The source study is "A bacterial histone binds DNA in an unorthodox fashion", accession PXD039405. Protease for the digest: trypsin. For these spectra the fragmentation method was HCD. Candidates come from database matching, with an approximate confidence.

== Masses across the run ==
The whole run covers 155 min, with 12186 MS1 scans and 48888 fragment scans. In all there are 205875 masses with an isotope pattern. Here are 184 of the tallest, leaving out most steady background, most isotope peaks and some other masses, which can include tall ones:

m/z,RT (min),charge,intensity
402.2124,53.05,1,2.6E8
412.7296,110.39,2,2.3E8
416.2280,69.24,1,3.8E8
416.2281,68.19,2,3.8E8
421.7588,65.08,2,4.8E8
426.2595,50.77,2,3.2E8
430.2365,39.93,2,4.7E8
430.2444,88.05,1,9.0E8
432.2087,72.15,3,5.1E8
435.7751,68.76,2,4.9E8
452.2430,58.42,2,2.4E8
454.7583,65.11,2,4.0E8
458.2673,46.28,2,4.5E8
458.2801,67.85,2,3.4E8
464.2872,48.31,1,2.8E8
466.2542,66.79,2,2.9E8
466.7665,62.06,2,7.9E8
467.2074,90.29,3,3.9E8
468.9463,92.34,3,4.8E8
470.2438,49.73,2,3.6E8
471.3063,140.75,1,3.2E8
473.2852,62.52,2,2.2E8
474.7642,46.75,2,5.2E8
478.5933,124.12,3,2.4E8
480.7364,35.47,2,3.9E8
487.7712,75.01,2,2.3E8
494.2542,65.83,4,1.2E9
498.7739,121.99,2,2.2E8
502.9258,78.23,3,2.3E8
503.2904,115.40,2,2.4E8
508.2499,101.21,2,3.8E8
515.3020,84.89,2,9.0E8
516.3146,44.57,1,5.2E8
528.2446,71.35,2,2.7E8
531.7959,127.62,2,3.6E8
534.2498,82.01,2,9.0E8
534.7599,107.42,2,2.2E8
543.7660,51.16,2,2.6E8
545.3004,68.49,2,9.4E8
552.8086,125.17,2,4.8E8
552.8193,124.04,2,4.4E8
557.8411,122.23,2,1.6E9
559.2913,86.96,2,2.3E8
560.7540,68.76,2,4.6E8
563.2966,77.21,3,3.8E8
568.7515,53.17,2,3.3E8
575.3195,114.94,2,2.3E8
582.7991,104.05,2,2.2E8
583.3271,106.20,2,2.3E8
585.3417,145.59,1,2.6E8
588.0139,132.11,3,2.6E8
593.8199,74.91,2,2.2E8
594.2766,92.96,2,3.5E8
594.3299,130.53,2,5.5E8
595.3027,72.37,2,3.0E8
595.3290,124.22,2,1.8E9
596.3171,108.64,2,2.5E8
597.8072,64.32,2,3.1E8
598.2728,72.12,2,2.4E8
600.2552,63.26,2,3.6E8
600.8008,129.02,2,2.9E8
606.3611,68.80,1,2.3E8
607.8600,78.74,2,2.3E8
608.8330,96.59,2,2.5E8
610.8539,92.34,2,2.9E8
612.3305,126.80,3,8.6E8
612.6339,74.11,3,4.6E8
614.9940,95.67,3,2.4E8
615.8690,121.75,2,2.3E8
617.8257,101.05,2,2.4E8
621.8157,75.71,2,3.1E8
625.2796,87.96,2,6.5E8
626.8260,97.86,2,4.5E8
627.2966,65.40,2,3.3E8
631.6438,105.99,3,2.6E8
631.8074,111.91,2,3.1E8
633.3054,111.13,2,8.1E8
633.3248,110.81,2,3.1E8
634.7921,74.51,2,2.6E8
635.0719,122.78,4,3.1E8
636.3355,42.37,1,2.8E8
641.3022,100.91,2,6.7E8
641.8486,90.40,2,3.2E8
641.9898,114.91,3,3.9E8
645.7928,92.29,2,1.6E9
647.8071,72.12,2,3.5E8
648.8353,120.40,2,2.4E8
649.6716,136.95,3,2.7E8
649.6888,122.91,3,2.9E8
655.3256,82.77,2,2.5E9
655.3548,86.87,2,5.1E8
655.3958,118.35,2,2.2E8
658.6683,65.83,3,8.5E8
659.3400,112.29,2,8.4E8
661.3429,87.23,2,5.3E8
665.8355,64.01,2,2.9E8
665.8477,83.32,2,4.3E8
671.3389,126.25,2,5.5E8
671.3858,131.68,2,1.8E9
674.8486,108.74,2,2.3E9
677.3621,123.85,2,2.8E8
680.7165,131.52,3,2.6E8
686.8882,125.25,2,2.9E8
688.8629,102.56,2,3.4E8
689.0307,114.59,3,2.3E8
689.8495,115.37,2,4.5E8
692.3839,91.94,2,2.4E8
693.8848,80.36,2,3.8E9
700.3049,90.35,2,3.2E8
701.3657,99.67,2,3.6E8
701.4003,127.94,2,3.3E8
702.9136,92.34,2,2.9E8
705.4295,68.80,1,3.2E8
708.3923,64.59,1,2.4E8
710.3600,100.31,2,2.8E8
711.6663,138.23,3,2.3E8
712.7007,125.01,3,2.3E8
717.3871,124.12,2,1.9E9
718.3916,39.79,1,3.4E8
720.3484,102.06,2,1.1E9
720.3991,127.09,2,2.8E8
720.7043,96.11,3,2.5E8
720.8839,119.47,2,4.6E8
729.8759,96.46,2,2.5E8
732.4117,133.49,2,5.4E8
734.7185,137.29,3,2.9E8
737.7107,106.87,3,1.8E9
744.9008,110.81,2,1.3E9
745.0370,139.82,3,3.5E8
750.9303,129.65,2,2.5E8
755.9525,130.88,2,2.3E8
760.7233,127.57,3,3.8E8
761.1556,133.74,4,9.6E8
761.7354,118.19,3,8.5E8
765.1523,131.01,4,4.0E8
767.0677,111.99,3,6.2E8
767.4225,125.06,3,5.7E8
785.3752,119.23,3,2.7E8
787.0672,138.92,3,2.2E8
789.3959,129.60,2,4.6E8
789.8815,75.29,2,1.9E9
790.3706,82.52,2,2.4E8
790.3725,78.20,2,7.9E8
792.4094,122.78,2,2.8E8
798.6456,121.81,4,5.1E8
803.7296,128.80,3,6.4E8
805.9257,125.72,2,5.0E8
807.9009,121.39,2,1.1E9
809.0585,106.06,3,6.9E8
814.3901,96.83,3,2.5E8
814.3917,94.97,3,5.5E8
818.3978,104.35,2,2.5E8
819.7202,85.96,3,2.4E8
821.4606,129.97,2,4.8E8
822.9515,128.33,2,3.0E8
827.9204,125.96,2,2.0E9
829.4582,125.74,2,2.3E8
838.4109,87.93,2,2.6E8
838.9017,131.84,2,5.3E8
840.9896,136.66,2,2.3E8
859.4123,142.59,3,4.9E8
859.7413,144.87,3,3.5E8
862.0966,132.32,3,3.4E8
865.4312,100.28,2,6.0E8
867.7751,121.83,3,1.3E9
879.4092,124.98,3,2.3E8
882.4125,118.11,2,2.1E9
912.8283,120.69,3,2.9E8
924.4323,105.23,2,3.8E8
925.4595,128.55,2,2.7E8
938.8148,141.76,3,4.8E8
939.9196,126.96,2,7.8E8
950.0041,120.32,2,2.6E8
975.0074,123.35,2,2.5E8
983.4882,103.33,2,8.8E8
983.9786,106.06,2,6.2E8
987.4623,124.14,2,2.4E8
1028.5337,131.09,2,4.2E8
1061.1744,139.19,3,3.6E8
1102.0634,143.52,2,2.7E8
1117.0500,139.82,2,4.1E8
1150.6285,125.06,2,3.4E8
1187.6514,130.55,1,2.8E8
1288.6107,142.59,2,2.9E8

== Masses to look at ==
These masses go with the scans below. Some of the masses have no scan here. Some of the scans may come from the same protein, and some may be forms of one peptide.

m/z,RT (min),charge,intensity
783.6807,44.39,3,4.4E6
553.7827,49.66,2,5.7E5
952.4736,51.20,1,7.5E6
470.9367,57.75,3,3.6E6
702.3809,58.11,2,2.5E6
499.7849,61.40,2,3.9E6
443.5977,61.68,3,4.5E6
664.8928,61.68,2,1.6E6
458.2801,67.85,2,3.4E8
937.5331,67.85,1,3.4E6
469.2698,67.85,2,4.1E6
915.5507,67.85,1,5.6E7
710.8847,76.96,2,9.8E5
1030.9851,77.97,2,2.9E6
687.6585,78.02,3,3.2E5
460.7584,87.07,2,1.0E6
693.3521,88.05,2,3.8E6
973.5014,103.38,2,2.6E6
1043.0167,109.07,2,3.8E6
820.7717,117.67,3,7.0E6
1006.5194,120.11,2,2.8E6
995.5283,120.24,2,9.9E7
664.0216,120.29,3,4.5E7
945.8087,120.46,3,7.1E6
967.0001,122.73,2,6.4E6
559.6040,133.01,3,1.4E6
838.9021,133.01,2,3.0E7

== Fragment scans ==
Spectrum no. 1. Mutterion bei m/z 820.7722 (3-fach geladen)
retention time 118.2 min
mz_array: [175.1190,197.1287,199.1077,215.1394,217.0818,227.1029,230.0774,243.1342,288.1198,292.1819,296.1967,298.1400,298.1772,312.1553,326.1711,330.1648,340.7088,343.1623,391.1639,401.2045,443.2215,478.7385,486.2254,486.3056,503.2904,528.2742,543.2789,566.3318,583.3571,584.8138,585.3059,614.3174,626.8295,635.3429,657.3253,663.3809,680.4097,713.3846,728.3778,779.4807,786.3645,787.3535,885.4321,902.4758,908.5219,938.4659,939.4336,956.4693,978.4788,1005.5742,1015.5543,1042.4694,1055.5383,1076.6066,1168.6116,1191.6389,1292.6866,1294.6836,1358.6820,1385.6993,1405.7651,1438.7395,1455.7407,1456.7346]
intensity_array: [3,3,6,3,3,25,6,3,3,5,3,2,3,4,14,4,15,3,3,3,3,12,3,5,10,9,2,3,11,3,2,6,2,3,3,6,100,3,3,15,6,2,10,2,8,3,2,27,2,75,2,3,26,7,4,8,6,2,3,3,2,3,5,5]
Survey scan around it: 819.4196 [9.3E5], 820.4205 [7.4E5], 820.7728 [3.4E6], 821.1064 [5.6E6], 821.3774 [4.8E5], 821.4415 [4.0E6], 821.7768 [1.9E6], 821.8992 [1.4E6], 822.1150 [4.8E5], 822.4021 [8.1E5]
Putative peptide: DNIKGEEVAVLTDAPEVPPPITR (almost certain)
Labelled peaks:
175.1190,y1
197.1287,VP internal
199.1077,PE-CO internal
215.1394,LT internal
217.0818,TD internal
227.1029,PE internal
230.0774,b2
288.1198,TDA internal
292.1819,y5++
298.1400,APE internal
312.1553,LTD-H2O internal
326.1711,PEV internal
330.1648,LTD internal
340.7088,y6++
343.1623,b3
401.2045,LTDA internal
443.2215,b8++
478.7385,b9++
486.3056,y4
503.2904,y9++
528.2742,b5
566.3318,y5-NH3
583.3571,y5
584.8138,b11++
626.8295,b12-NH3++
635.3429,b12++
657.3253,b6
663.3809,y6-NH3
680.4097,y6
728.3778,b14++
779.4807,y7
786.3645,b7
885.4321,b8
908.5219,y8
938.4659,b9-H2O
956.4693,b9
1005.5742,y9
1055.5383,b10
1076.6066,y10
1191.6389,y11
1292.6866,y12
1405.7651,y13
1455.7407,b14
1456.7346,b14 iso1

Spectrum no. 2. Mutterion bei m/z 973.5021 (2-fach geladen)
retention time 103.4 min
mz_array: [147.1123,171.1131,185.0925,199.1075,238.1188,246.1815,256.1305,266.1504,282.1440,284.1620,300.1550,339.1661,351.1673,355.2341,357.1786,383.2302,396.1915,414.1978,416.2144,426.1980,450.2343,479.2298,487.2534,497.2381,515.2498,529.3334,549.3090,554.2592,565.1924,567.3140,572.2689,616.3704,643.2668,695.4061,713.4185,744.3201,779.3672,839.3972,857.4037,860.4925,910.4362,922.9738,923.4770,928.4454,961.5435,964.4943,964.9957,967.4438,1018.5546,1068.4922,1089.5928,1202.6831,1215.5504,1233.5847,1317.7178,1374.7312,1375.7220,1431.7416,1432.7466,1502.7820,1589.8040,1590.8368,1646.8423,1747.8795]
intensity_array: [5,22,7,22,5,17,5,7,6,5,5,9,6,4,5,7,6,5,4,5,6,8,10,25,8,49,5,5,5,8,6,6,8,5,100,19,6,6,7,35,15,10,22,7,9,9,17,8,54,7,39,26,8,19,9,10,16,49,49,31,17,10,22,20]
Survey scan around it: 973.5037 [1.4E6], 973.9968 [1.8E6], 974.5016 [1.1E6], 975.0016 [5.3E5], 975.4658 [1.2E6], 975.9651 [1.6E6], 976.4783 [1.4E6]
Putative peptide: TPTGSAGGDLAGTFPSPSVVK (almost certain)
Labelled peaks:
147.1123,y1
171.1131,a2
185.0925,PS internal
199.1075,b2
238.1188,PTG-H2O internal
246.1815,y2
256.1305,PTG internal
266.1504,PSV-H2O internal
282.1440,b3-H2O
284.1620,PSV internal
300.1550,b3
339.1661,b4-H2O
357.1786,b4
383.2302,PSVV internal
414.1978,PTGSA internal
426.1980,b5-H2O
487.2534,a6
497.2381,b6-H2O
515.2498,b6
529.3334,y5
554.2592,b7-H2O
567.3140,PSPSVV internal
572.2689,b7
616.3704,y6
695.4061,y7-H2O
713.4185,y7
744.3201,b9
839.3972,b10-H2O
857.4037,b10
860.4925,y8
910.4362,b11-H2O
922.9738,y20++
928.4454,b11
961.5435,y9
964.4943,precursor-H2O++
964.9957,precursor-NH3++
967.4438,b12-H2O
1018.5546,y10
1068.4922,b13-H2O
1089.5928,y11
1202.6831,y12
1215.5504,b14-H2O
1233.5847,b14
1317.7178,y13
1374.7312,y14
1431.7416,y15
1432.7466,y15 iso1
1502.7820,y16
1589.8040,y17
1646.8423,y18
1747.8795,y19

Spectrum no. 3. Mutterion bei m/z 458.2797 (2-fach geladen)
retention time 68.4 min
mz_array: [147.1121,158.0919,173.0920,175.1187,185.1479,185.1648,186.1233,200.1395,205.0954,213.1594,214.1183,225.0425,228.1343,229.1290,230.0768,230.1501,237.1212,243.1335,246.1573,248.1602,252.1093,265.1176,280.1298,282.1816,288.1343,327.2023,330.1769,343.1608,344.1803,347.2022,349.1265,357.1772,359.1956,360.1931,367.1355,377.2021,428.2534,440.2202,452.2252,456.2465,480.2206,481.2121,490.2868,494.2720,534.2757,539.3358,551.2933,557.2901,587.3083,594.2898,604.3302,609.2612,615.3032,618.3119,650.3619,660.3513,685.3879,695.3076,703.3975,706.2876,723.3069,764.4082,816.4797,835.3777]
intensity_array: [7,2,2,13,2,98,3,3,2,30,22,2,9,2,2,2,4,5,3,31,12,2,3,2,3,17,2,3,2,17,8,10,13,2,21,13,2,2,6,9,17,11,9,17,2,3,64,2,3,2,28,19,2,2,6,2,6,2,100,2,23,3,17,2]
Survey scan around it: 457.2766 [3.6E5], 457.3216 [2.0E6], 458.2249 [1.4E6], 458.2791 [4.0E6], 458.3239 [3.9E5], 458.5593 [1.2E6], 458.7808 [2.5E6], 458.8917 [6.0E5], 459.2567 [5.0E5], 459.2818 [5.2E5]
Putative peptide: VIVNLETK (almost certain)
Labelled peaks:
147.1121,y1
185.1648,a2
186.1233,VN-CO internal
200.1395,NL-CO internal
213.1594,b2
214.1183,VN internal
228.1343,NL internal
230.1501,y2-H2O
243.1335,LE internal
248.1602,y2
327.2023,IVN internal
344.1803,LET internal
357.1772,NLE internal
359.1956,y3-H2O
377.2021,y3
456.2465,VNLE internal
490.2868,y4
587.3083,y5-NH3
604.3302,y5
685.3879,y6-H2O
703.3975,y6
816.4797,y7
Probably mixed in: HNDLENVGFTAR/3 at m/z 458.22, with y1 175.1187, y2 246.1573, b2 252.1093, y3 347.2022, b3 367.1355, b4 480.2206, y4 494.2720, y5 551.2933, b5 609.2612, y6 650.3619, b6 723.3069, y7 764.4082

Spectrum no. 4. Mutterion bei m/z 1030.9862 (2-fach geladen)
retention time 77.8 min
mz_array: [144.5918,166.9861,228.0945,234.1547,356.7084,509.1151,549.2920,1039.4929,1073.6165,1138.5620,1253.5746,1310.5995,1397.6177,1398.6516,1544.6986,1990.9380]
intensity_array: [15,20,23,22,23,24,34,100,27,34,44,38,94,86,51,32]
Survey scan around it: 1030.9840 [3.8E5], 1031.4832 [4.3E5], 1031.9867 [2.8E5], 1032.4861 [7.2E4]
Putative peptide: LGTGSTFSGDVSGTSGTTSVDK (highly likely)
Labelled peaks:
549.2920,y5
1039.4929,y11
1138.5620,y12
1253.5746,y13
1310.5995,y14
1397.6177,y15
1544.6986,y16

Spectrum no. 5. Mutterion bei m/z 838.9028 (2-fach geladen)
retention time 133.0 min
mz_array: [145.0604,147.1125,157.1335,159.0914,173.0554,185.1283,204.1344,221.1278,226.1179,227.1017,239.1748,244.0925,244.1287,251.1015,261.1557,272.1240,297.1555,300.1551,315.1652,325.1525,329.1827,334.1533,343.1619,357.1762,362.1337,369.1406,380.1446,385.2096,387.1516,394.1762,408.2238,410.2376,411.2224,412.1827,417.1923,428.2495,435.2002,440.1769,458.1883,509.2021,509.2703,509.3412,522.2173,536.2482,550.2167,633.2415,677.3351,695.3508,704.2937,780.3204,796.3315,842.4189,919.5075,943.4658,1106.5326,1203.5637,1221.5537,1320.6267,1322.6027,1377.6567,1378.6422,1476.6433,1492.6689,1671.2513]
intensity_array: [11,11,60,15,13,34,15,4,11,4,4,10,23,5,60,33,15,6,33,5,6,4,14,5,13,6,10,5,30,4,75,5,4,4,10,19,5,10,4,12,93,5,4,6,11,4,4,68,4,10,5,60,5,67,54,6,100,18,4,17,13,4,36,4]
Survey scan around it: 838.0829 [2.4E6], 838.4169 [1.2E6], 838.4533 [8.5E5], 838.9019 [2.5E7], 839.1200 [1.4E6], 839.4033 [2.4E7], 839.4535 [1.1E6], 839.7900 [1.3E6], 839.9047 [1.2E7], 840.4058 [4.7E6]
Putative peptide: LADGVDYTFWTFGGK (almost certain)
Labelled peaks:
145.0604,DG-CO internal
147.1125,y1
157.1335,a2
159.0914,Imm-W
173.0554,DG internal
185.1283,b2
204.1344,y2
244.0925,ADG internal
244.1287,y3-NH3
261.1557,y3
272.1240,DGV internal
300.1551,b3
329.1827,a4
334.1533,FW internal
343.1619,ADGV internal
357.1762,b4
362.1337,DYT-H2O internal
380.1446,DYT internal
387.1516,DGVD internal
408.2238,y4
417.1923,TFW-H2O internal
435.2002,TFW internal
509.2703,y5
536.2482,TFWT internal
677.3351,y6-H2O
695.3508,y6
842.4189,y7
943.4658,y8
1106.5326,y9
1221.5537,y10
1320.6267,y11
1377.6567,y12
1492.6689,y13

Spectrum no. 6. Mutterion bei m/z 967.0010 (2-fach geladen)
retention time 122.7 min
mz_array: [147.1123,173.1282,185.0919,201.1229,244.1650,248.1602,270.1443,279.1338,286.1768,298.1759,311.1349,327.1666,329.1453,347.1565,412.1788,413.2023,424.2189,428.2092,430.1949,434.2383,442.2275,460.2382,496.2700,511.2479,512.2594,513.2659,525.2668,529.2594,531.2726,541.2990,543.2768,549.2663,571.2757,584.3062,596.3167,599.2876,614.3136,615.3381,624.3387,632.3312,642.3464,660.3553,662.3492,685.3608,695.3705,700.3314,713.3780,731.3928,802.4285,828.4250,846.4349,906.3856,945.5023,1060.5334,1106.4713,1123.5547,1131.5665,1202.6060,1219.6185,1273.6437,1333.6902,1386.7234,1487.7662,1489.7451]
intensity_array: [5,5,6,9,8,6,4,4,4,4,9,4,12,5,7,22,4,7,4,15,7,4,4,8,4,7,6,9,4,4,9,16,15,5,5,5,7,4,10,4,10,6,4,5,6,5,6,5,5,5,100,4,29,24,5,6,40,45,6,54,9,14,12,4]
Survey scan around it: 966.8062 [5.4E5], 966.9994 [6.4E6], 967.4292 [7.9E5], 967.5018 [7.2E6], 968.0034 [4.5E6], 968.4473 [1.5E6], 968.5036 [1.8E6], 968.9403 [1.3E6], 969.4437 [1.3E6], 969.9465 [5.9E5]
Putative peptide: VTSGTTLAAADVPSLDWTK (almost certain)
Labelled peaks:
147.1123,y1
173.1282,a2
185.0919,PS internal
201.1229,b2
248.1602,y2
270.1443,b3-H2O
286.1768,TLA internal
298.1759,PSL internal
327.1666,b4-H2O
329.1453,AAAD internal
347.1565,TSGT internal
413.2023,PSLD internal
428.2092,b5-H2O
434.2383,y3
529.2594,b6-H2O
549.2663,y4
642.3464,b7-H2O
660.3553,b7
662.3492,y5
700.3314,PSLDWT internal
713.3780,b8-H2O
731.3928,b8
802.4285,b9
828.4250,y7-H2O
846.4349,y7
945.5023,y8
1060.5334,y9
1131.5665,y10
1202.6060,y11
1273.6437,y12
1386.7234,y13
1487.7662,y14

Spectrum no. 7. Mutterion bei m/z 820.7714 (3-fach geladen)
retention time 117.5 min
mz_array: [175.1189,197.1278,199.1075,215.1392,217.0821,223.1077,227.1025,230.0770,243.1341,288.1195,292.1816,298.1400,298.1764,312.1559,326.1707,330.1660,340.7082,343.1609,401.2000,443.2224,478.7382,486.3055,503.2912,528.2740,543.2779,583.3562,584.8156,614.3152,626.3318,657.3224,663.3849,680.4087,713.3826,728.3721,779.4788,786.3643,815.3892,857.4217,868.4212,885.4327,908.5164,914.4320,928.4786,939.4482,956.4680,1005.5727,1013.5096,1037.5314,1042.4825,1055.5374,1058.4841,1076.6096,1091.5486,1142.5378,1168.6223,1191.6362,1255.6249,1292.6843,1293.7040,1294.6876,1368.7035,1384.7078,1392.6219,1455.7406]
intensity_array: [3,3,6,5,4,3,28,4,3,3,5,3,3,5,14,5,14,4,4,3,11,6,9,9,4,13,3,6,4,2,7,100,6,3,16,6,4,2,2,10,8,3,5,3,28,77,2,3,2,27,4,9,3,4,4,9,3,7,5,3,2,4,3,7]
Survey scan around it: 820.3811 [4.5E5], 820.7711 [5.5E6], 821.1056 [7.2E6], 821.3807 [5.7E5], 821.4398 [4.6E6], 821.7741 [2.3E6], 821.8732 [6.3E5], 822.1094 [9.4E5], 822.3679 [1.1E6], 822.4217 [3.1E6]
Same precursor as scan 1. Shared peaks include scan 1's y6++, y7, y8, y9, y9++, y10, y11 and y12.
Putative peptide: DNIKGEEVAVLTDAPEVPPPITR (almost certain)
Labelled peaks:
175.1189,y1
197.1278,VP internal
199.1075,PE-CO internal
215.1392,LT internal
217.0821,TD internal
227.1025,PE internal
230.0770,b2
288.1195,TDA internal
292.1816,y5++
298.1400,APE internal
312.1559,LTD-H2O internal
326.1707,PEV internal
330.1660,LTD internal
340.7082,y6++
343.1609,b3
401.2000,LTDA internal
443.2224,b8++
478.7382,b9++
486.3055,y4
503.2912,y9++
528.2740,b5
583.3562,y5
584.8156,b11++
626.3318,b12-H2O++
657.3224,b6
663.3849,y6-NH3
680.4087,y6
728.3721,b14++
779.4788,y7
786.3643,b7
885.4327,b8
908.5164,y8
928.4786,a9
939.4482,b9-NH3
956.4680,b9
1005.5727,y9
1037.5314,b10-H2O
1055.5374,b10
1076.6096,y10
1168.6223,b11
1191.6362,y11
1292.6843,y12
1384.7078,b13
1455.7406,b14

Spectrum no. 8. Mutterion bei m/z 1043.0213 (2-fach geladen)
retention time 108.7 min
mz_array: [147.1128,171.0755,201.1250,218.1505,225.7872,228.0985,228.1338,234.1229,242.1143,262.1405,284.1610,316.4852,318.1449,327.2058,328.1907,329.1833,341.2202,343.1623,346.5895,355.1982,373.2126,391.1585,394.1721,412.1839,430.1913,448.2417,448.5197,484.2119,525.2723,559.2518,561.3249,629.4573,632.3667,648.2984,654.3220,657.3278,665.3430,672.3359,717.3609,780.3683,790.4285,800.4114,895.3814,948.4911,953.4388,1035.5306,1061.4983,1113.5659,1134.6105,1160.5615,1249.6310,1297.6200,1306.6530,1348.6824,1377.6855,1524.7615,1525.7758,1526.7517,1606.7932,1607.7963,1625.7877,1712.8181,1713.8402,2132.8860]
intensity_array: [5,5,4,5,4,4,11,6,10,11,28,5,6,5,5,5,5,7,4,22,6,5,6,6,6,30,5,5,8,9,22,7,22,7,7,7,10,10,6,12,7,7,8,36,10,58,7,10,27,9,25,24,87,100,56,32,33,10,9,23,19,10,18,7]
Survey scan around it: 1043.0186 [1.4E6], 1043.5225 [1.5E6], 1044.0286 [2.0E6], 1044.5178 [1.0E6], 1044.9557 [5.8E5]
Putative peptide: LSTASTFAGDVSGTSAALSVDK (almost certain)
Labelled peaks:
147.1128,y1
201.1250,b2
262.1405,y2
284.1610,b3-H2O
343.1623,AGDV internal
355.1982,b4-H2O
373.2126,b4
448.2417,y4
561.3249,y5
632.3667,y6
790.4285,y8
948.4911,y10
1035.5306,y11
1134.6105,y12
1249.6310,y13
1306.6530,y14
1377.6855,y15
1524.7615,y16
1525.7758,y16 iso1
1607.7963,y17-H2O
1625.7877,y17
1712.8181,y18

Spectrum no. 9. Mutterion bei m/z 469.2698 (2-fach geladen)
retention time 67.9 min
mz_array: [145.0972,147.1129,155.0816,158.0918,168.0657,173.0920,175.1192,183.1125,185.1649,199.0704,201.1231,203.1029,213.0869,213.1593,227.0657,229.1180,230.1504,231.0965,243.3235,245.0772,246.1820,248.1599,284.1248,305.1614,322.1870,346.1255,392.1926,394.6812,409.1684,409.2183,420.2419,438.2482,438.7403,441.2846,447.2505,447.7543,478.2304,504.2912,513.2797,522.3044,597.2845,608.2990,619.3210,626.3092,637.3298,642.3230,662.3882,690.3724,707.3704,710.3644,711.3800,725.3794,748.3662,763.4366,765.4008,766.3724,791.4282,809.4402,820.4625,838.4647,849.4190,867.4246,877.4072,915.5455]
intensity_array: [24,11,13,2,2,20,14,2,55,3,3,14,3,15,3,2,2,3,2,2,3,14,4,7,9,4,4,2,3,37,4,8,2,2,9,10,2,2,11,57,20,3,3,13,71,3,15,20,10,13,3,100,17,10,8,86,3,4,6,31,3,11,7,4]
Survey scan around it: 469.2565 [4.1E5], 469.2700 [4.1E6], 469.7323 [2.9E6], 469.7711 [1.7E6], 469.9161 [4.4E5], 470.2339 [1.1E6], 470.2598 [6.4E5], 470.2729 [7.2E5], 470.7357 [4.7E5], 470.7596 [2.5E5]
Against scan 3, the neutral mass is about 21.98 Da heavier. Recurring here: that scan's b2, y1 and y2. Shifted by that mass: that scan's y5 to 626.3092, y6 to 725.3794, y7 to 838.4647.
Putative peptide: VIVNLETK + a sodium ion in place of a proton (+21.982 Da) (site open) (highly likely)
Labelled peaks:
147.1129,y1
185.1649,a2
213.1593,b2
230.1504,y2-H2O
248.1599,y2
608.2990,y5-H2O
626.3092,y5
662.3882,a6
690.3724,b6
707.3704,y6-H2O
725.3794,y6
763.4366,a7
791.4282,b7
820.4625,y7-H2O
838.4647,y7

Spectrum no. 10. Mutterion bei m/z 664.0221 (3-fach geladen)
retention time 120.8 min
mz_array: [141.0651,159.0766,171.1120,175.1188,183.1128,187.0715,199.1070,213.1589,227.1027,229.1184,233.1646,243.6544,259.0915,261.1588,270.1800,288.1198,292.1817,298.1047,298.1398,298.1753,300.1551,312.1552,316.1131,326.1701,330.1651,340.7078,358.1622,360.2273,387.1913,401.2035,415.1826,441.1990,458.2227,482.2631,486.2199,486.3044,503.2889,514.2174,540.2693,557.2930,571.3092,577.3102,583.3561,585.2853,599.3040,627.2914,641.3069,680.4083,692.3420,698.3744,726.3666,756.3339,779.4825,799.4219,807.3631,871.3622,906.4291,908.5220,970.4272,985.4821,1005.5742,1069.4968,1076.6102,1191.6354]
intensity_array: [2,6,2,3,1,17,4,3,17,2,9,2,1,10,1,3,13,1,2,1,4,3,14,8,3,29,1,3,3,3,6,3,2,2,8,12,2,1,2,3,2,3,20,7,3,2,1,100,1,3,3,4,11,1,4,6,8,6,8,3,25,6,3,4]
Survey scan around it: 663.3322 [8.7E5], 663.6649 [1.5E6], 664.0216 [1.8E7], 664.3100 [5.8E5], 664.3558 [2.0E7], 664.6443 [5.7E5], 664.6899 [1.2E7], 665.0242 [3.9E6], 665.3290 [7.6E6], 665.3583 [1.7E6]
Against scan 7, the neutral mass is about 470.25 Da lighter. The peaks in common include that scan's y6, y6++, y7, y8, y9, y9++, y10 and y11. Shifted by that mass: that scan's b6 to 187.0715 (b2 here), b7 to 316.1131 (b3 here), b8 to 415.1826 (b4 here), b9 to 486.2199 (b5 here), b10 to 585.2853 (b6 here).
Putative peptide: GEEVAVLTDAPEVPPPITR (almost certain)
Labelled peaks:
159.0766,a2
171.1120,VA internal
175.1188,y1
187.0715,b2
199.1070,PE-CO internal
213.1589,VL internal
227.1027,PE internal
229.1184,EV internal
243.6544,y4++
259.0915,EE internal
270.1800,VAV internal
288.1198,a3
292.1817,y5++
298.1047,b3-H2O
298.1398,APE internal
300.1551,EVA internal
312.1552,LTD-H2O internal
316.1131,b3
326.1701,PEV internal
330.1651,LTD internal
340.7078,y6++
358.1622,EEV internal
401.2035,LTDA internal
415.1826,b4
458.2227,a5
486.2199,b5
486.3044,y4
503.2889,y9++
557.2930,a6
583.3561,y5
585.2853,b6
680.4083,y6
698.3744,b7
779.4825,y7
799.4219,b8
908.5220,y8
985.4821,b10
1005.5742,y9
1076.6102,y10
1191.6354,y11

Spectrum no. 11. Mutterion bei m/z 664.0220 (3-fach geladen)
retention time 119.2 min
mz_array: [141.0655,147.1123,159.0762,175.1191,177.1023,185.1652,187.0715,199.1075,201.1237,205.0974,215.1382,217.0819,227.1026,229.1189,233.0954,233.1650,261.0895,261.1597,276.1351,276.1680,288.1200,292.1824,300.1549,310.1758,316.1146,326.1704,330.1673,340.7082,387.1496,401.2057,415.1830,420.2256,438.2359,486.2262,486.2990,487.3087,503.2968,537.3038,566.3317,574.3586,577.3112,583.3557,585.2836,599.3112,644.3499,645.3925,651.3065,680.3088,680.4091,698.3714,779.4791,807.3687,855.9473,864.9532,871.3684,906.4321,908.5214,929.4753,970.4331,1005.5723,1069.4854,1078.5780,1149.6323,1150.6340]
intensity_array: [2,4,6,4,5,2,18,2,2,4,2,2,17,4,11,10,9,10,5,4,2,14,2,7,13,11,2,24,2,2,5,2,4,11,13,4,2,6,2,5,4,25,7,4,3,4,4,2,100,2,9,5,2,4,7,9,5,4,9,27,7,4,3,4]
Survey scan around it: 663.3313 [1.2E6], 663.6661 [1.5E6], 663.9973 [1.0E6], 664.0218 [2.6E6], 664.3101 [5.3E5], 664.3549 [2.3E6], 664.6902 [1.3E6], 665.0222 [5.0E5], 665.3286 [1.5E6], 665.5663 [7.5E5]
The same precursor as scan 10, but 2 min earlier. Shared peaks include that scan's y4, y5, y5++, y6, y6++, y7, y8 and y9.
Putative peptide: GEEVAVLTDAPEVPPPITR (almost certain)
Labelled peaks:
159.0762,a2
175.1191,y1
187.0715,b2
199.1075,PE-CO internal
201.1237,EV-CO internal
215.1382,LT internal
217.0819,TD internal
227.1026,PE internal
229.1189,EV internal
276.1680,y2
288.1200,a3
292.1824,y5++
300.1549,EVA internal
316.1146,b3
326.1704,PEV internal
330.1673,LTD internal
340.7082,y6++
401.2057,LTDA internal
415.1830,b4
486.2990,y4
566.3317,y5-NH3
583.3557,y5
585.2836,b6
680.4091,y6
698.3714,b7
779.4791,y7
908.5214,y8
1005.5723,y9

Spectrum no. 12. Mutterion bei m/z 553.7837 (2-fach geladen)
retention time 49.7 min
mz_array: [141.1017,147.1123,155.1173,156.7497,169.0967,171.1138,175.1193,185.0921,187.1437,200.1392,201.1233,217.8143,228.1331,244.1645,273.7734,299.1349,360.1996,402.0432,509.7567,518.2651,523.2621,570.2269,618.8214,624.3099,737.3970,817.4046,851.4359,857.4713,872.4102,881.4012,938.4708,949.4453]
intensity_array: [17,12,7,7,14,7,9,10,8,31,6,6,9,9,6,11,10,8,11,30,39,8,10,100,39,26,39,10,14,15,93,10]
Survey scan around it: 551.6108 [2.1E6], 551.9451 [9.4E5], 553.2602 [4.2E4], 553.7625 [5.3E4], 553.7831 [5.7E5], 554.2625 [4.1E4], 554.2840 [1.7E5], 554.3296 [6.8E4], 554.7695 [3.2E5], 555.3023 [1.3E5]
Putative peptide: APSNLTYQGR (almost certain)
Labelled peaks:
141.1017,a2
169.0967,b2
175.1193,y1
185.0921,PS internal
228.1331,a3
299.1349,PSN internal
360.1996,y3
509.7567,y9-NH3++
518.2651,y9++
523.2621,y4
624.3099,y5
737.3970,y6
851.4359,y7
938.4708,y8

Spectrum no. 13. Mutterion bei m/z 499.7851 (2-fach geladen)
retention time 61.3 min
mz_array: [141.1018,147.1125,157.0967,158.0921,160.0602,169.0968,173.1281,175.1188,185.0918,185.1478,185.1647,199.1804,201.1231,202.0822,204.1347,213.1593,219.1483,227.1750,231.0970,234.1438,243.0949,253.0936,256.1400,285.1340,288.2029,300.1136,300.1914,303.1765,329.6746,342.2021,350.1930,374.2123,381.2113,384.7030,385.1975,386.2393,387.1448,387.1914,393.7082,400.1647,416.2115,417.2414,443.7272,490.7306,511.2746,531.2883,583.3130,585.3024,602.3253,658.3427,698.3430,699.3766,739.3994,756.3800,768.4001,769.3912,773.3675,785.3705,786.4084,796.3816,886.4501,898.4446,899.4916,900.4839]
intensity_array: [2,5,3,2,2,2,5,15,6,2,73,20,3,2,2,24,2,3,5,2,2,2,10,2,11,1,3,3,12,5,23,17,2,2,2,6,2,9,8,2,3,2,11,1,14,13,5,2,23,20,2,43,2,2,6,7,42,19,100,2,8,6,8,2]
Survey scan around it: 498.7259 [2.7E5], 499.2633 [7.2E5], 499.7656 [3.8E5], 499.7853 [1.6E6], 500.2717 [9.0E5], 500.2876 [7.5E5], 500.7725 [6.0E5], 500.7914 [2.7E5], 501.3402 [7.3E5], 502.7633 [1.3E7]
Putative peptide: VISPANEIR (almost certain)
Labelled peaks:
141.1018,PA-CO internal
157.0967,SP-CO internal
158.0921,y1-NH3
169.0968,PA internal
173.1281,IS-CO internal
175.1188,y1
185.0918,SP internal
185.1647,a2
201.1231,IS internal
213.1593,b2
288.2029,y2
300.1914,b3
350.1930,y6++
384.7030,y7-H2O++
385.1975,y7-NH3++
393.7082,y7++
417.2414,y3
531.2883,y4
585.3024,y5-NH3
602.3253,y5
699.3766,y6
768.4001,y7-H2O
786.4084,y7
899.4916,y8

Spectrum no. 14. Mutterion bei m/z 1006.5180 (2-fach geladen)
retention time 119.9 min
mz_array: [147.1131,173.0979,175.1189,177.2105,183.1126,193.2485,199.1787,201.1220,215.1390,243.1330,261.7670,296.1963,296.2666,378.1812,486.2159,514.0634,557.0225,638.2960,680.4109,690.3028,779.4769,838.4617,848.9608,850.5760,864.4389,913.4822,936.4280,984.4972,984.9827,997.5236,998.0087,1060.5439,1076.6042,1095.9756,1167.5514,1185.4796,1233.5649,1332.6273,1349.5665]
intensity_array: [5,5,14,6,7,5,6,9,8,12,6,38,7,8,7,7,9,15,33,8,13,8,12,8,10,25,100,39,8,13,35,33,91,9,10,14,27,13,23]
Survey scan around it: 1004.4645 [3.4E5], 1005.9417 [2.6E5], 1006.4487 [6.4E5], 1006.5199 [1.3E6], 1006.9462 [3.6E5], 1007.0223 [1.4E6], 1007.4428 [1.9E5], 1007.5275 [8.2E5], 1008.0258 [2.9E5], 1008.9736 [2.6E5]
Putative peptide: GEEVAVLTDAPEVPPPITR with a sodium ion in place of a proton (+21.982 Da); the site is not settled (about even)
Labelled peaks:
175.1189,y1
215.1390,LT internal
486.2159,b5
680.4109,y6
779.4769,y7
848.9608,y16++
913.4822,y17++
936.4280,b9
997.5236,precursor-H2O++
998.0087,precursor-NH3++
1076.6042,y10
1233.5649,b12
1332.6273,b13

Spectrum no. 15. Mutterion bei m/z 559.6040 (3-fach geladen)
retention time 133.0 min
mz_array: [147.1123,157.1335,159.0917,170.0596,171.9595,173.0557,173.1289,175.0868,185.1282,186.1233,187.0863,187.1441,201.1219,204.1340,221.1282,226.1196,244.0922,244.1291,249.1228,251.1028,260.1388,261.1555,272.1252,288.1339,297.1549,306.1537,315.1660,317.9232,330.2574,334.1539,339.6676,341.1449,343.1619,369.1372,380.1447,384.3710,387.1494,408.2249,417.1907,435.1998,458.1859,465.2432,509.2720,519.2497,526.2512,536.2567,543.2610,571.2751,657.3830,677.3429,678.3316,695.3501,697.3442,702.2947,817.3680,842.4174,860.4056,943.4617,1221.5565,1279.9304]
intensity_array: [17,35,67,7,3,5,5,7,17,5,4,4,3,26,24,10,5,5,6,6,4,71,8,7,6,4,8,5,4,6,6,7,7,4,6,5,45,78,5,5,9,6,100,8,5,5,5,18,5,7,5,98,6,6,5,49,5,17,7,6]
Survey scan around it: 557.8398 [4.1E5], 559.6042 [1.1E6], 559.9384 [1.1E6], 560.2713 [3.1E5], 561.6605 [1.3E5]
The same neutral mass as scan 5, at another charge and at about the same time. The peaks in common include scan 5's y2, y3, y4, y5, y6, y7, y8 and y10.
Putative peptide: LADGVDYTFWTFGGK (almost certain)
Labelled peaks:
147.1123,y1
157.1335,a2
159.0917,Imm-W
173.0557,DG internal
185.1282,b2
186.1233,y2-H2O
204.1340,y2
221.1282,TF-CO internal
244.0922,ADG internal
244.1291,y3-NH3
249.1228,TF internal
260.1388,WT-CO internal
261.1555,y3
272.1252,DGV internal
288.1339,WT internal
334.1539,FW internal
339.6676,y6-NH3++
343.1619,ADGV internal
380.1447,DYT internal
387.1494,DGVD internal
408.2249,y4
417.1907,TFW-H2O internal
435.1998,TFW internal
509.2720,y5
571.2751,b6
677.3429,y6-H2O
695.3501,y6
817.3680,b8-H2O
842.4174,y7
943.4617,y8
1221.5565,y10

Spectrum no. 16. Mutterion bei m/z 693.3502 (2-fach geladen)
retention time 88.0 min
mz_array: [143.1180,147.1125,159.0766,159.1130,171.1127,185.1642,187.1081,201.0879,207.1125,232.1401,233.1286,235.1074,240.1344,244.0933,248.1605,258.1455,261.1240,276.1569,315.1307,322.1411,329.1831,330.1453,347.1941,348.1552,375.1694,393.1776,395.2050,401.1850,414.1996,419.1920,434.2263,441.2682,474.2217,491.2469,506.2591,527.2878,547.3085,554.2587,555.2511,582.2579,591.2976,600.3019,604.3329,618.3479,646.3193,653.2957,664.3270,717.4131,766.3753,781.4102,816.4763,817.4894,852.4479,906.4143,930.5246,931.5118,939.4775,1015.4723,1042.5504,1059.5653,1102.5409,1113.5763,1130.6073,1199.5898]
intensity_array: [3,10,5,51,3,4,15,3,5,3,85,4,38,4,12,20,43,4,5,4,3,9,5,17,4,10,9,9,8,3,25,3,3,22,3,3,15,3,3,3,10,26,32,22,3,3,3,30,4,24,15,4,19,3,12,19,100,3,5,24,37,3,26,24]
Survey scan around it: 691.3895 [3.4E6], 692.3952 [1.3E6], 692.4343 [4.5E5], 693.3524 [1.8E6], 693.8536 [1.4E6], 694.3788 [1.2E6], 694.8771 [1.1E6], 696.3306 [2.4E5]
Putative peptide: SVPYSAYALSAEK (almost certain)
Labelled peaks:
147.1125,y1
159.0766,SA internal
159.1130,a2
187.1081,b2
201.0879,AE internal
207.1125,AY-CO internal
233.1286,PY-CO internal
235.1074,AY internal
258.1455,y2-H2O
261.1240,PY internal
276.1569,y2
322.1411,YSA internal
329.1831,y3-H2O
330.1453,PYS-H2O internal
347.1941,y3
348.1552,PYS internal
393.1776,SAYA internal
419.1920,PYSA internal
434.2263,y4
547.3085,y5
582.2579,PYSAY internal
591.2976,y11-H2O++
600.3019,y11++
618.3479,y6
653.2957,PYSAYA internal
781.4102,y7
852.4479,y8
939.4775,y9
1102.5409,y10
1199.5898,y11

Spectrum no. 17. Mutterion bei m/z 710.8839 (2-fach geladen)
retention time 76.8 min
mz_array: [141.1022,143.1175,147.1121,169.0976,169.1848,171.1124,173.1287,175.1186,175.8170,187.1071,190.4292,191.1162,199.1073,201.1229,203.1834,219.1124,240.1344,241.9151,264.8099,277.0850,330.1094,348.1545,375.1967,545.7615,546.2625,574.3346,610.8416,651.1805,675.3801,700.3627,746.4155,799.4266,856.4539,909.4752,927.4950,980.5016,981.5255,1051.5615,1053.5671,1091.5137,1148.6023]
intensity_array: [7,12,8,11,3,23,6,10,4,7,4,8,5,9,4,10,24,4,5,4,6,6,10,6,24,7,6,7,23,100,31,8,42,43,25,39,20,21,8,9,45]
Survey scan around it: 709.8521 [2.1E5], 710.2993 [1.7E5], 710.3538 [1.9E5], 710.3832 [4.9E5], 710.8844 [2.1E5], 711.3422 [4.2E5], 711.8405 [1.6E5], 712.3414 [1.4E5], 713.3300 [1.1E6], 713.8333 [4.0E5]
Putative peptide: AVTPAAYATGQTLR via the M+1 peak (almost certain)
Labelled peaks:
143.1175,a2
171.1124,b2
175.1186,y1
240.1344,PAA internal
574.3346,y5
675.3801,y6
746.4155,y7
909.4752,y8
980.5016,y9
1051.5615,y10
1148.6023,y11

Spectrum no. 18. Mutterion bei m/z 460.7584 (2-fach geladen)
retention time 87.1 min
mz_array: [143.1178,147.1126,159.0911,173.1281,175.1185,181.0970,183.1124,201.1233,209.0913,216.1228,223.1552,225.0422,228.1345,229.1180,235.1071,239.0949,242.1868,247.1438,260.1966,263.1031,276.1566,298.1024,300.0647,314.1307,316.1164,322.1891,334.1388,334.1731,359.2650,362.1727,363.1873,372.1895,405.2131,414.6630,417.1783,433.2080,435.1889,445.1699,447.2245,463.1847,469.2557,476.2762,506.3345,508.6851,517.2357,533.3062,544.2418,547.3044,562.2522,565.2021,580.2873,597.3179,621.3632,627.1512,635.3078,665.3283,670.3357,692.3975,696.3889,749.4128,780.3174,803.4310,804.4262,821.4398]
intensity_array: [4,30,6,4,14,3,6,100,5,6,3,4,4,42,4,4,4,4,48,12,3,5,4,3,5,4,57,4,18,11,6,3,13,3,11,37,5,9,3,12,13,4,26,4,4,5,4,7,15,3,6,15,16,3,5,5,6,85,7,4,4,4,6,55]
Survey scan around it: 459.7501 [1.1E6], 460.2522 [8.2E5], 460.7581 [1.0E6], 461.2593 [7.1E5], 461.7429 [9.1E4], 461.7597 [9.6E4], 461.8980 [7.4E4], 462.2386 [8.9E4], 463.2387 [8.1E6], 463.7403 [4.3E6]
Putative peptide: VEADFVLK (almost certain)
Labelled peaks:
147.1126,y1
201.1233,a2
229.1180,b2
235.1071,DF-CO internal
242.1868,y2-H2O
247.1438,FV internal
260.1966,y2
263.1031,DF internal
298.1024,EAD-H2O internal
316.1164,EAD internal
334.1388,ADF internal
359.2650,y3
362.1727,DFV internal
433.2080,ADFV internal
463.1847,EADF internal
506.3345,y4
544.2418,b5-H2O
562.2522,b5
621.3632,y5
692.3975,y6
803.4310,y7-H2O
821.4398,y7

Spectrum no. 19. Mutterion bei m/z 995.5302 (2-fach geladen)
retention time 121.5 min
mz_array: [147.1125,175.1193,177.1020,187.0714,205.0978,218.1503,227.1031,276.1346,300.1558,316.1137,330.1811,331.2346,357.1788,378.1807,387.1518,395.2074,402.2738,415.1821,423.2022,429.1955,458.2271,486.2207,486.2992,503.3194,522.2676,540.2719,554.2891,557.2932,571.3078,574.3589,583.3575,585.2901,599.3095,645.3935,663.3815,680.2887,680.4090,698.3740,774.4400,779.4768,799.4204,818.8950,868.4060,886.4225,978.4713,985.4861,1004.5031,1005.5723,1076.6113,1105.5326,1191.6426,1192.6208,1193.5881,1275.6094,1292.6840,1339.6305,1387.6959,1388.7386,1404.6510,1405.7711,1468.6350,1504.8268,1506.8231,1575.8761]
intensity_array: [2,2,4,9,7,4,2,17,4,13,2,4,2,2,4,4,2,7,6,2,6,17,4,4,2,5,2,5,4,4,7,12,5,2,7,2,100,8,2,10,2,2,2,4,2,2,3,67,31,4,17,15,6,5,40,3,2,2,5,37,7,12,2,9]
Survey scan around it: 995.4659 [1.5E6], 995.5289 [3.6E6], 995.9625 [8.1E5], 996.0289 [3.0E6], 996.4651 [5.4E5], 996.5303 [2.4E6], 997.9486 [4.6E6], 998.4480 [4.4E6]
The same neutral mass as scan 10, in a different charge state. The peaks in common include scan 10's y1, y4, y5, y6, y7, y9, y10 and y11.
Putative peptide: GEEVAVLTDAPEVPPPITR (almost certain)
Labelled peaks:
175.1193,y1
187.0714,b2
227.1031,PE internal
300.1558,EVA internal
316.1137,b3
415.1821,b4
429.1955,EEVA internal
458.2271,a5
486.2207,b5
486.2992,y4
557.2932,a6
583.3575,y5
585.2901,b6
663.3815,y6-NH3
680.4090,y6
698.3740,b7
779.4768,y7
799.4204,b8
985.4861,b10
1005.5723,y9
1076.6113,y10
1191.6426,y11
1292.6840,y12
1388.7386,y13-NH3
1405.7711,y13
1504.8268,y14
1575.8761,y15
Probably mixed in: GFAFVEM[+15.9949]STDDEAATAIAK/2 at m/z 995.46, with y1 147.1125, b2 205.0978, y2 218.1503, b3 276.1346, y3 331.2346, y4 402.2738, b4 423.2022, y5 503.3194, b5 522.2676, y6 574.3589, y7 645.3935, y8 774.4400, y11 1105.5326

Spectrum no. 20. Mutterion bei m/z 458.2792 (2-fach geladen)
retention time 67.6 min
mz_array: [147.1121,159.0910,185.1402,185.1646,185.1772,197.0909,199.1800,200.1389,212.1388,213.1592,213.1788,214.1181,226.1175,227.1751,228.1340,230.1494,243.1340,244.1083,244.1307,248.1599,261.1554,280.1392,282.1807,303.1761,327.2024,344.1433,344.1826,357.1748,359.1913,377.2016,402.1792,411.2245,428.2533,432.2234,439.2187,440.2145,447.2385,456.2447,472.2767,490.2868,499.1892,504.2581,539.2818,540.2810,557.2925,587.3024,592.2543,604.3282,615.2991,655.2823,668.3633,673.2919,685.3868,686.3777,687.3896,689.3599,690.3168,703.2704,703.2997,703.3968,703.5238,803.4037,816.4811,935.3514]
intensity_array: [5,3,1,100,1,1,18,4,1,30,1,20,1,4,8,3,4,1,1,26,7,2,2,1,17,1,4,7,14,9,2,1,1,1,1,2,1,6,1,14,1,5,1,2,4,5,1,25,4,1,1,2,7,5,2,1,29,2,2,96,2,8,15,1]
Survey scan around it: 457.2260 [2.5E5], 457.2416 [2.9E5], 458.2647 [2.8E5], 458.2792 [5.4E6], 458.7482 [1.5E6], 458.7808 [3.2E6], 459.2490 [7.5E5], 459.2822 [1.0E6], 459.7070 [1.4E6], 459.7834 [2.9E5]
The same precursor as scan 3. Recurring here: that scan's b2, y1, y2, y3, y4, y5, y6 and y7.
Putative peptide: VIVNLETK (almost certain)
Labelled peaks:
147.1121,y1
185.1646,a2
200.1389,NL-CO internal
213.1592,b2
214.1181,VN internal
228.1340,NL internal
230.1494,y2-H2O
243.1340,LE internal
248.1599,y2
327.2024,IVN internal
344.1826,LET internal
357.1748,NLE internal
359.1913,y3-H2O
377.2016,y3
456.2447,VNLE internal
472.2767,y4-H2O
490.2868,y4
587.3024,y5-NH3
604.3282,y5
685.3868,y6-H2O
703.3968,y6
816.4811,y7

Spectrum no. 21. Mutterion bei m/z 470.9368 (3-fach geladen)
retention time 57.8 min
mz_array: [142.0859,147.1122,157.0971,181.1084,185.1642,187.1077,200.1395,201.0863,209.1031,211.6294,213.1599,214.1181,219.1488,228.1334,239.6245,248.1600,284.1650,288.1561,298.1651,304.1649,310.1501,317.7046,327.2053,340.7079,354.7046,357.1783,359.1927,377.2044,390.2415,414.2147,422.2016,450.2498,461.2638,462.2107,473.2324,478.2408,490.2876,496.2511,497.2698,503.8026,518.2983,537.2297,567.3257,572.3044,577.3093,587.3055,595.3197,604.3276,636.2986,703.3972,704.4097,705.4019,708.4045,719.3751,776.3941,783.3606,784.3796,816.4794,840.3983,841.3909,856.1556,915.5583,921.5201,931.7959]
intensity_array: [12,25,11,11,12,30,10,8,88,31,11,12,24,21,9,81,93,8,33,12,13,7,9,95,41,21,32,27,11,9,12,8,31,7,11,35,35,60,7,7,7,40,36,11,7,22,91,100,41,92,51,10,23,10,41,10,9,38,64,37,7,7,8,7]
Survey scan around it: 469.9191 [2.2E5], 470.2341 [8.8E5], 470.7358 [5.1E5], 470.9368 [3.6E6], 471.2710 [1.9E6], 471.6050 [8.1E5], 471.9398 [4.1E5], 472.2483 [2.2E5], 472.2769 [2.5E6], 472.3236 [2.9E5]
Relative to scan 3, this peptide measures about 495.24 Da heavier. Recurring here: that scan's y1, y2, y3, y4, y5, y6 and y7. Shifted by that mass: that scan's b2 to 708.4045 (b6 here).
Putative peptide: HATK[+58.0055]VIVNLETK (more likely than not)
Labelled peaks:
147.1122,y1
181.1084,a2
185.1642,VI-CO internal
200.1395,NL-CO internal
209.1031,b2
213.1599,VI internal
214.1181,VN internal
228.1334,NL internal
239.6245,b4-H2O++
248.1600,y2
288.1561,TK[+58.0055] internal
298.1651,b5++
310.1501,b3
327.2053,IVN internal
354.7046,b6++
357.1783,NLE internal
359.1927,y3-H2O
377.2044,y3
461.2638,b8++
478.2408,b4-H2O
490.2876,y4
496.2511,b4
567.3257,a5
577.3093,b5-H2O
587.3055,y5-NH3
595.3197,b5
604.3276,y5
703.3972,y6
708.4045,b6
816.4794,y7
915.5583,y8
921.5201,b8

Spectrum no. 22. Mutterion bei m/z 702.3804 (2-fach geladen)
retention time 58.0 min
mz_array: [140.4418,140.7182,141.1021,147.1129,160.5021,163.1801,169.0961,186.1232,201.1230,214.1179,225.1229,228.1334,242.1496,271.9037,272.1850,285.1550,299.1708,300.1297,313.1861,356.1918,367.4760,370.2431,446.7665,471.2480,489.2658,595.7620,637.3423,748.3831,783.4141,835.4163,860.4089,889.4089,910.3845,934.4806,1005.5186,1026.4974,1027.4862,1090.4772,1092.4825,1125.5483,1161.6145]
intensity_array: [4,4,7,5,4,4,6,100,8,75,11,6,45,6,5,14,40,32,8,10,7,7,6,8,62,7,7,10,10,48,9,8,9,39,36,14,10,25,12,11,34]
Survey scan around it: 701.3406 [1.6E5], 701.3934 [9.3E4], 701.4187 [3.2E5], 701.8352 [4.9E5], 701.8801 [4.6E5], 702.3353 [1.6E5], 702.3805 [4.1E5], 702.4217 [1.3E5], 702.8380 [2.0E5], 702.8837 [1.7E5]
Putative peptide: IQGVAVSSTAPTSGK via the M+1 peak (almost certain)
Labelled peaks:
141.1021,AP-CO internal
147.1129,y1
169.0961,AP internal
186.1232,y2-H2O
225.1229,b2-NH3
228.1334,GVA internal
242.1496,b2
285.1550,QGV internal
299.1708,b3
356.1918,QGVA internal
489.2658,y5
748.3831,y8
835.4163,y9
934.4806,y10
1005.5186,y11
1161.6145,y13

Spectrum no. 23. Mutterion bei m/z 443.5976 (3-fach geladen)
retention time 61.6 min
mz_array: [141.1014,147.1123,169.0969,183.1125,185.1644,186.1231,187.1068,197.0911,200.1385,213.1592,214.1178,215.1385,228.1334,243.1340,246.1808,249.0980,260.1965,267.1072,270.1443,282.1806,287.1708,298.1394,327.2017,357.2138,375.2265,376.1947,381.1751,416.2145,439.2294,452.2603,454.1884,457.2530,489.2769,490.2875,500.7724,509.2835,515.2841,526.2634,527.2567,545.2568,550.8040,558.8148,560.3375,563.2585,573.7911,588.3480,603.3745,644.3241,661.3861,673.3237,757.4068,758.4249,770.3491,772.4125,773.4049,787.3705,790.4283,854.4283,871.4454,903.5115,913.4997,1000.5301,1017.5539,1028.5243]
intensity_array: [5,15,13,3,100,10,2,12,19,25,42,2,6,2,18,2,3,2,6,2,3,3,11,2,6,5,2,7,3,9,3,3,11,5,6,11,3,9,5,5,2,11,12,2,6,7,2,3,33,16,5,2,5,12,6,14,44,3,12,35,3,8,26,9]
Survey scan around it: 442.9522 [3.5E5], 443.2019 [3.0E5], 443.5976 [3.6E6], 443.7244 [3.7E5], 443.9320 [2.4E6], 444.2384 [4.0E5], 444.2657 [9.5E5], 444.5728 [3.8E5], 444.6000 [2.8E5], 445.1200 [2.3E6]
Relative to scan 3, this peptide measures about 413.23 Da heavier. Recurring here: scan 3's b2 and y1. Moved by the same mass: scan 3's y2 to 661.3861 (y5 here), y3 to 790.4283 (y6 here), y4 to 903.5115 (y7 here), y5 to 1017.5539 (y8 here).
Putative peptide: VIVNLETK[+57.0215]EVK (highly likely)
Labelled peaks:
147.1123,y1
185.1644,a2
186.1231,VN-CO internal
200.1385,NL-CO internal
213.1592,b2
214.1178,VN internal
215.1385,LE-CO internal
228.1334,NL internal
243.1340,LE internal
246.1808,y2
287.1708,TK[+57.0215] internal
327.2017,IVN internal
357.2138,y3-H2O
375.2265,y3
416.2145,ETK[+57.0215] internal
452.2603,y7++
500.7724,y8-NH3++
509.2835,y8++
515.2841,TK[+57.0215]EV internal
545.2568,ETK[+57.0215]E internal
558.8148,y9++
560.3375,y4
661.3861,y5
772.4125,y6-H2O
773.4049,y6-NH3
790.4283,y6
903.5115,y7
1000.5301,y8-NH3
1017.5539,y8

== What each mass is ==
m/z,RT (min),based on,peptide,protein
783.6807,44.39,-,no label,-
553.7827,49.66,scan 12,APSNLTYQGR,Cell wall surface anchor family protein (Q6MMC4)
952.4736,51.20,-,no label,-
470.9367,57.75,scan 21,HATK[+58.0055]VIVNLETK (uncertain),"Copper-containing nitrite reductase (Q6MK08), if the peptide is right"
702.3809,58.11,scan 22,IQGVAVSSTAPTSGK via the M+1 peak,Cell wall surface anchor family protein (Q6MMC4)
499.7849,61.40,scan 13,VISPANEIR,Cell wall surface anchor family protein (Q6MMC4)
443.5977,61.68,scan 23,VIVNLETK[+57.0215]EVK,Copper-containing nitrite reductase (Q6MK08)
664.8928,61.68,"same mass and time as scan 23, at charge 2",VIVNLETK[+57.0215]EVK,Copper-containing nitrite reductase (Q6MK08)
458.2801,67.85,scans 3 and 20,VIVNLETK,Copper-containing nitrite reductase (Q6MK08)
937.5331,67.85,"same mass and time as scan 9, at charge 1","VIVNLETK and a sodium ion in place of a proton (+21.982 Da), position not fixed by the fragments",Copper-containing nitrite reductase (Q6MK08)
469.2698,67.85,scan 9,VIVNLETK + a sodium ion in place of a proton (+21.982 Da) (site open),Copper-containing nitrite reductase (Q6MK08)
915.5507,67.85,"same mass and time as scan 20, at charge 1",VIVNLETK,Copper-containing nitrite reductase (Q6MK08)
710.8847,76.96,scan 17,AVTPAAYATGQTLR via the M+1 peak,Cell wall surface anchor family protein (Q6MMC4)
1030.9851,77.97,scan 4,LGTGSTFSGDVSGTSGTTSVDK,Cell wall surface anchor family protein (Q6MMC4)
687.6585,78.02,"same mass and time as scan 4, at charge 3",LGTGSTFSGDVSGTSGTTSVDK,Cell wall surface anchor family protein (Q6MMC4)
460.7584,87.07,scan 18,VEADFVLK,Cell wall surface anchor family protein (Q6MMC4)
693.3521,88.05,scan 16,SVPYSAYALSAEK,Cell wall surface anchor family protein (Q6MMC4)
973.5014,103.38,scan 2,TPTGSAGGDLAGTFPSPSVVK,Cell wall surface anchor family protein (Q6MMC4)
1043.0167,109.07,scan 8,LSTASTFAGDVSGTSAALSVDK,Cell wall surface anchor family protein (Q6MMC4)
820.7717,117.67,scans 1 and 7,DNIKGEEVAVLTDAPEVPPPITR,Copper-containing nitrite reductase (Q6MK08)
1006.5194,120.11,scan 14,"GEEVAVLTDAPEVPPPITR, carrying a sodium ion in place of a proton (+21.982 Da) at an undetermined site (only a guess)","Copper-containing nitrite reductase (Q6MK08), if the peptide is right"
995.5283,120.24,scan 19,GEEVAVLTDAPEVPPPITR,Copper-containing nitrite reductase (Q6MK08)
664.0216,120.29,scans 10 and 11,GEEVAVLTDAPEVPPPITR,Copper-containing nitrite reductase (Q6MK08)
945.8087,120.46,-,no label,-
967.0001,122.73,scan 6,VTSGTTLAAADVPSLDWTK,Cell wall surface anchor family protein (Q6MMC4)
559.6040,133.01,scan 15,LADGVDYTFWTFGGK,Copper-containing nitrite reductase (Q6MK08)
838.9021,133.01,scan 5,LADGVDYTFWTFGGK,Copper-containing nitrite reductase (Q6MK08)

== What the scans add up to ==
- Scans 1, 3, 5, 7, 9, 10, 11, 15, 19, 20 and 23: 5 peptides of Copper-containing nitrite reductase (Bd2608, Q6MK08). These scans cover residues 26-48, 54-64 and 67-81 of its 471 residues. Scans 14 and 21 may belong here too.
- Scans 2, 4, 6, 8, 12, 13, 16, 17, 18 and 22: 10 peptides of Cell wall surface anchor family protein (Bd1712, Q6MMC4). These scans cover residues 26-35, 140-161, 166-173, 250-285, 484-505, 568-586, 703-724 and 729-742 of its 1365 residues.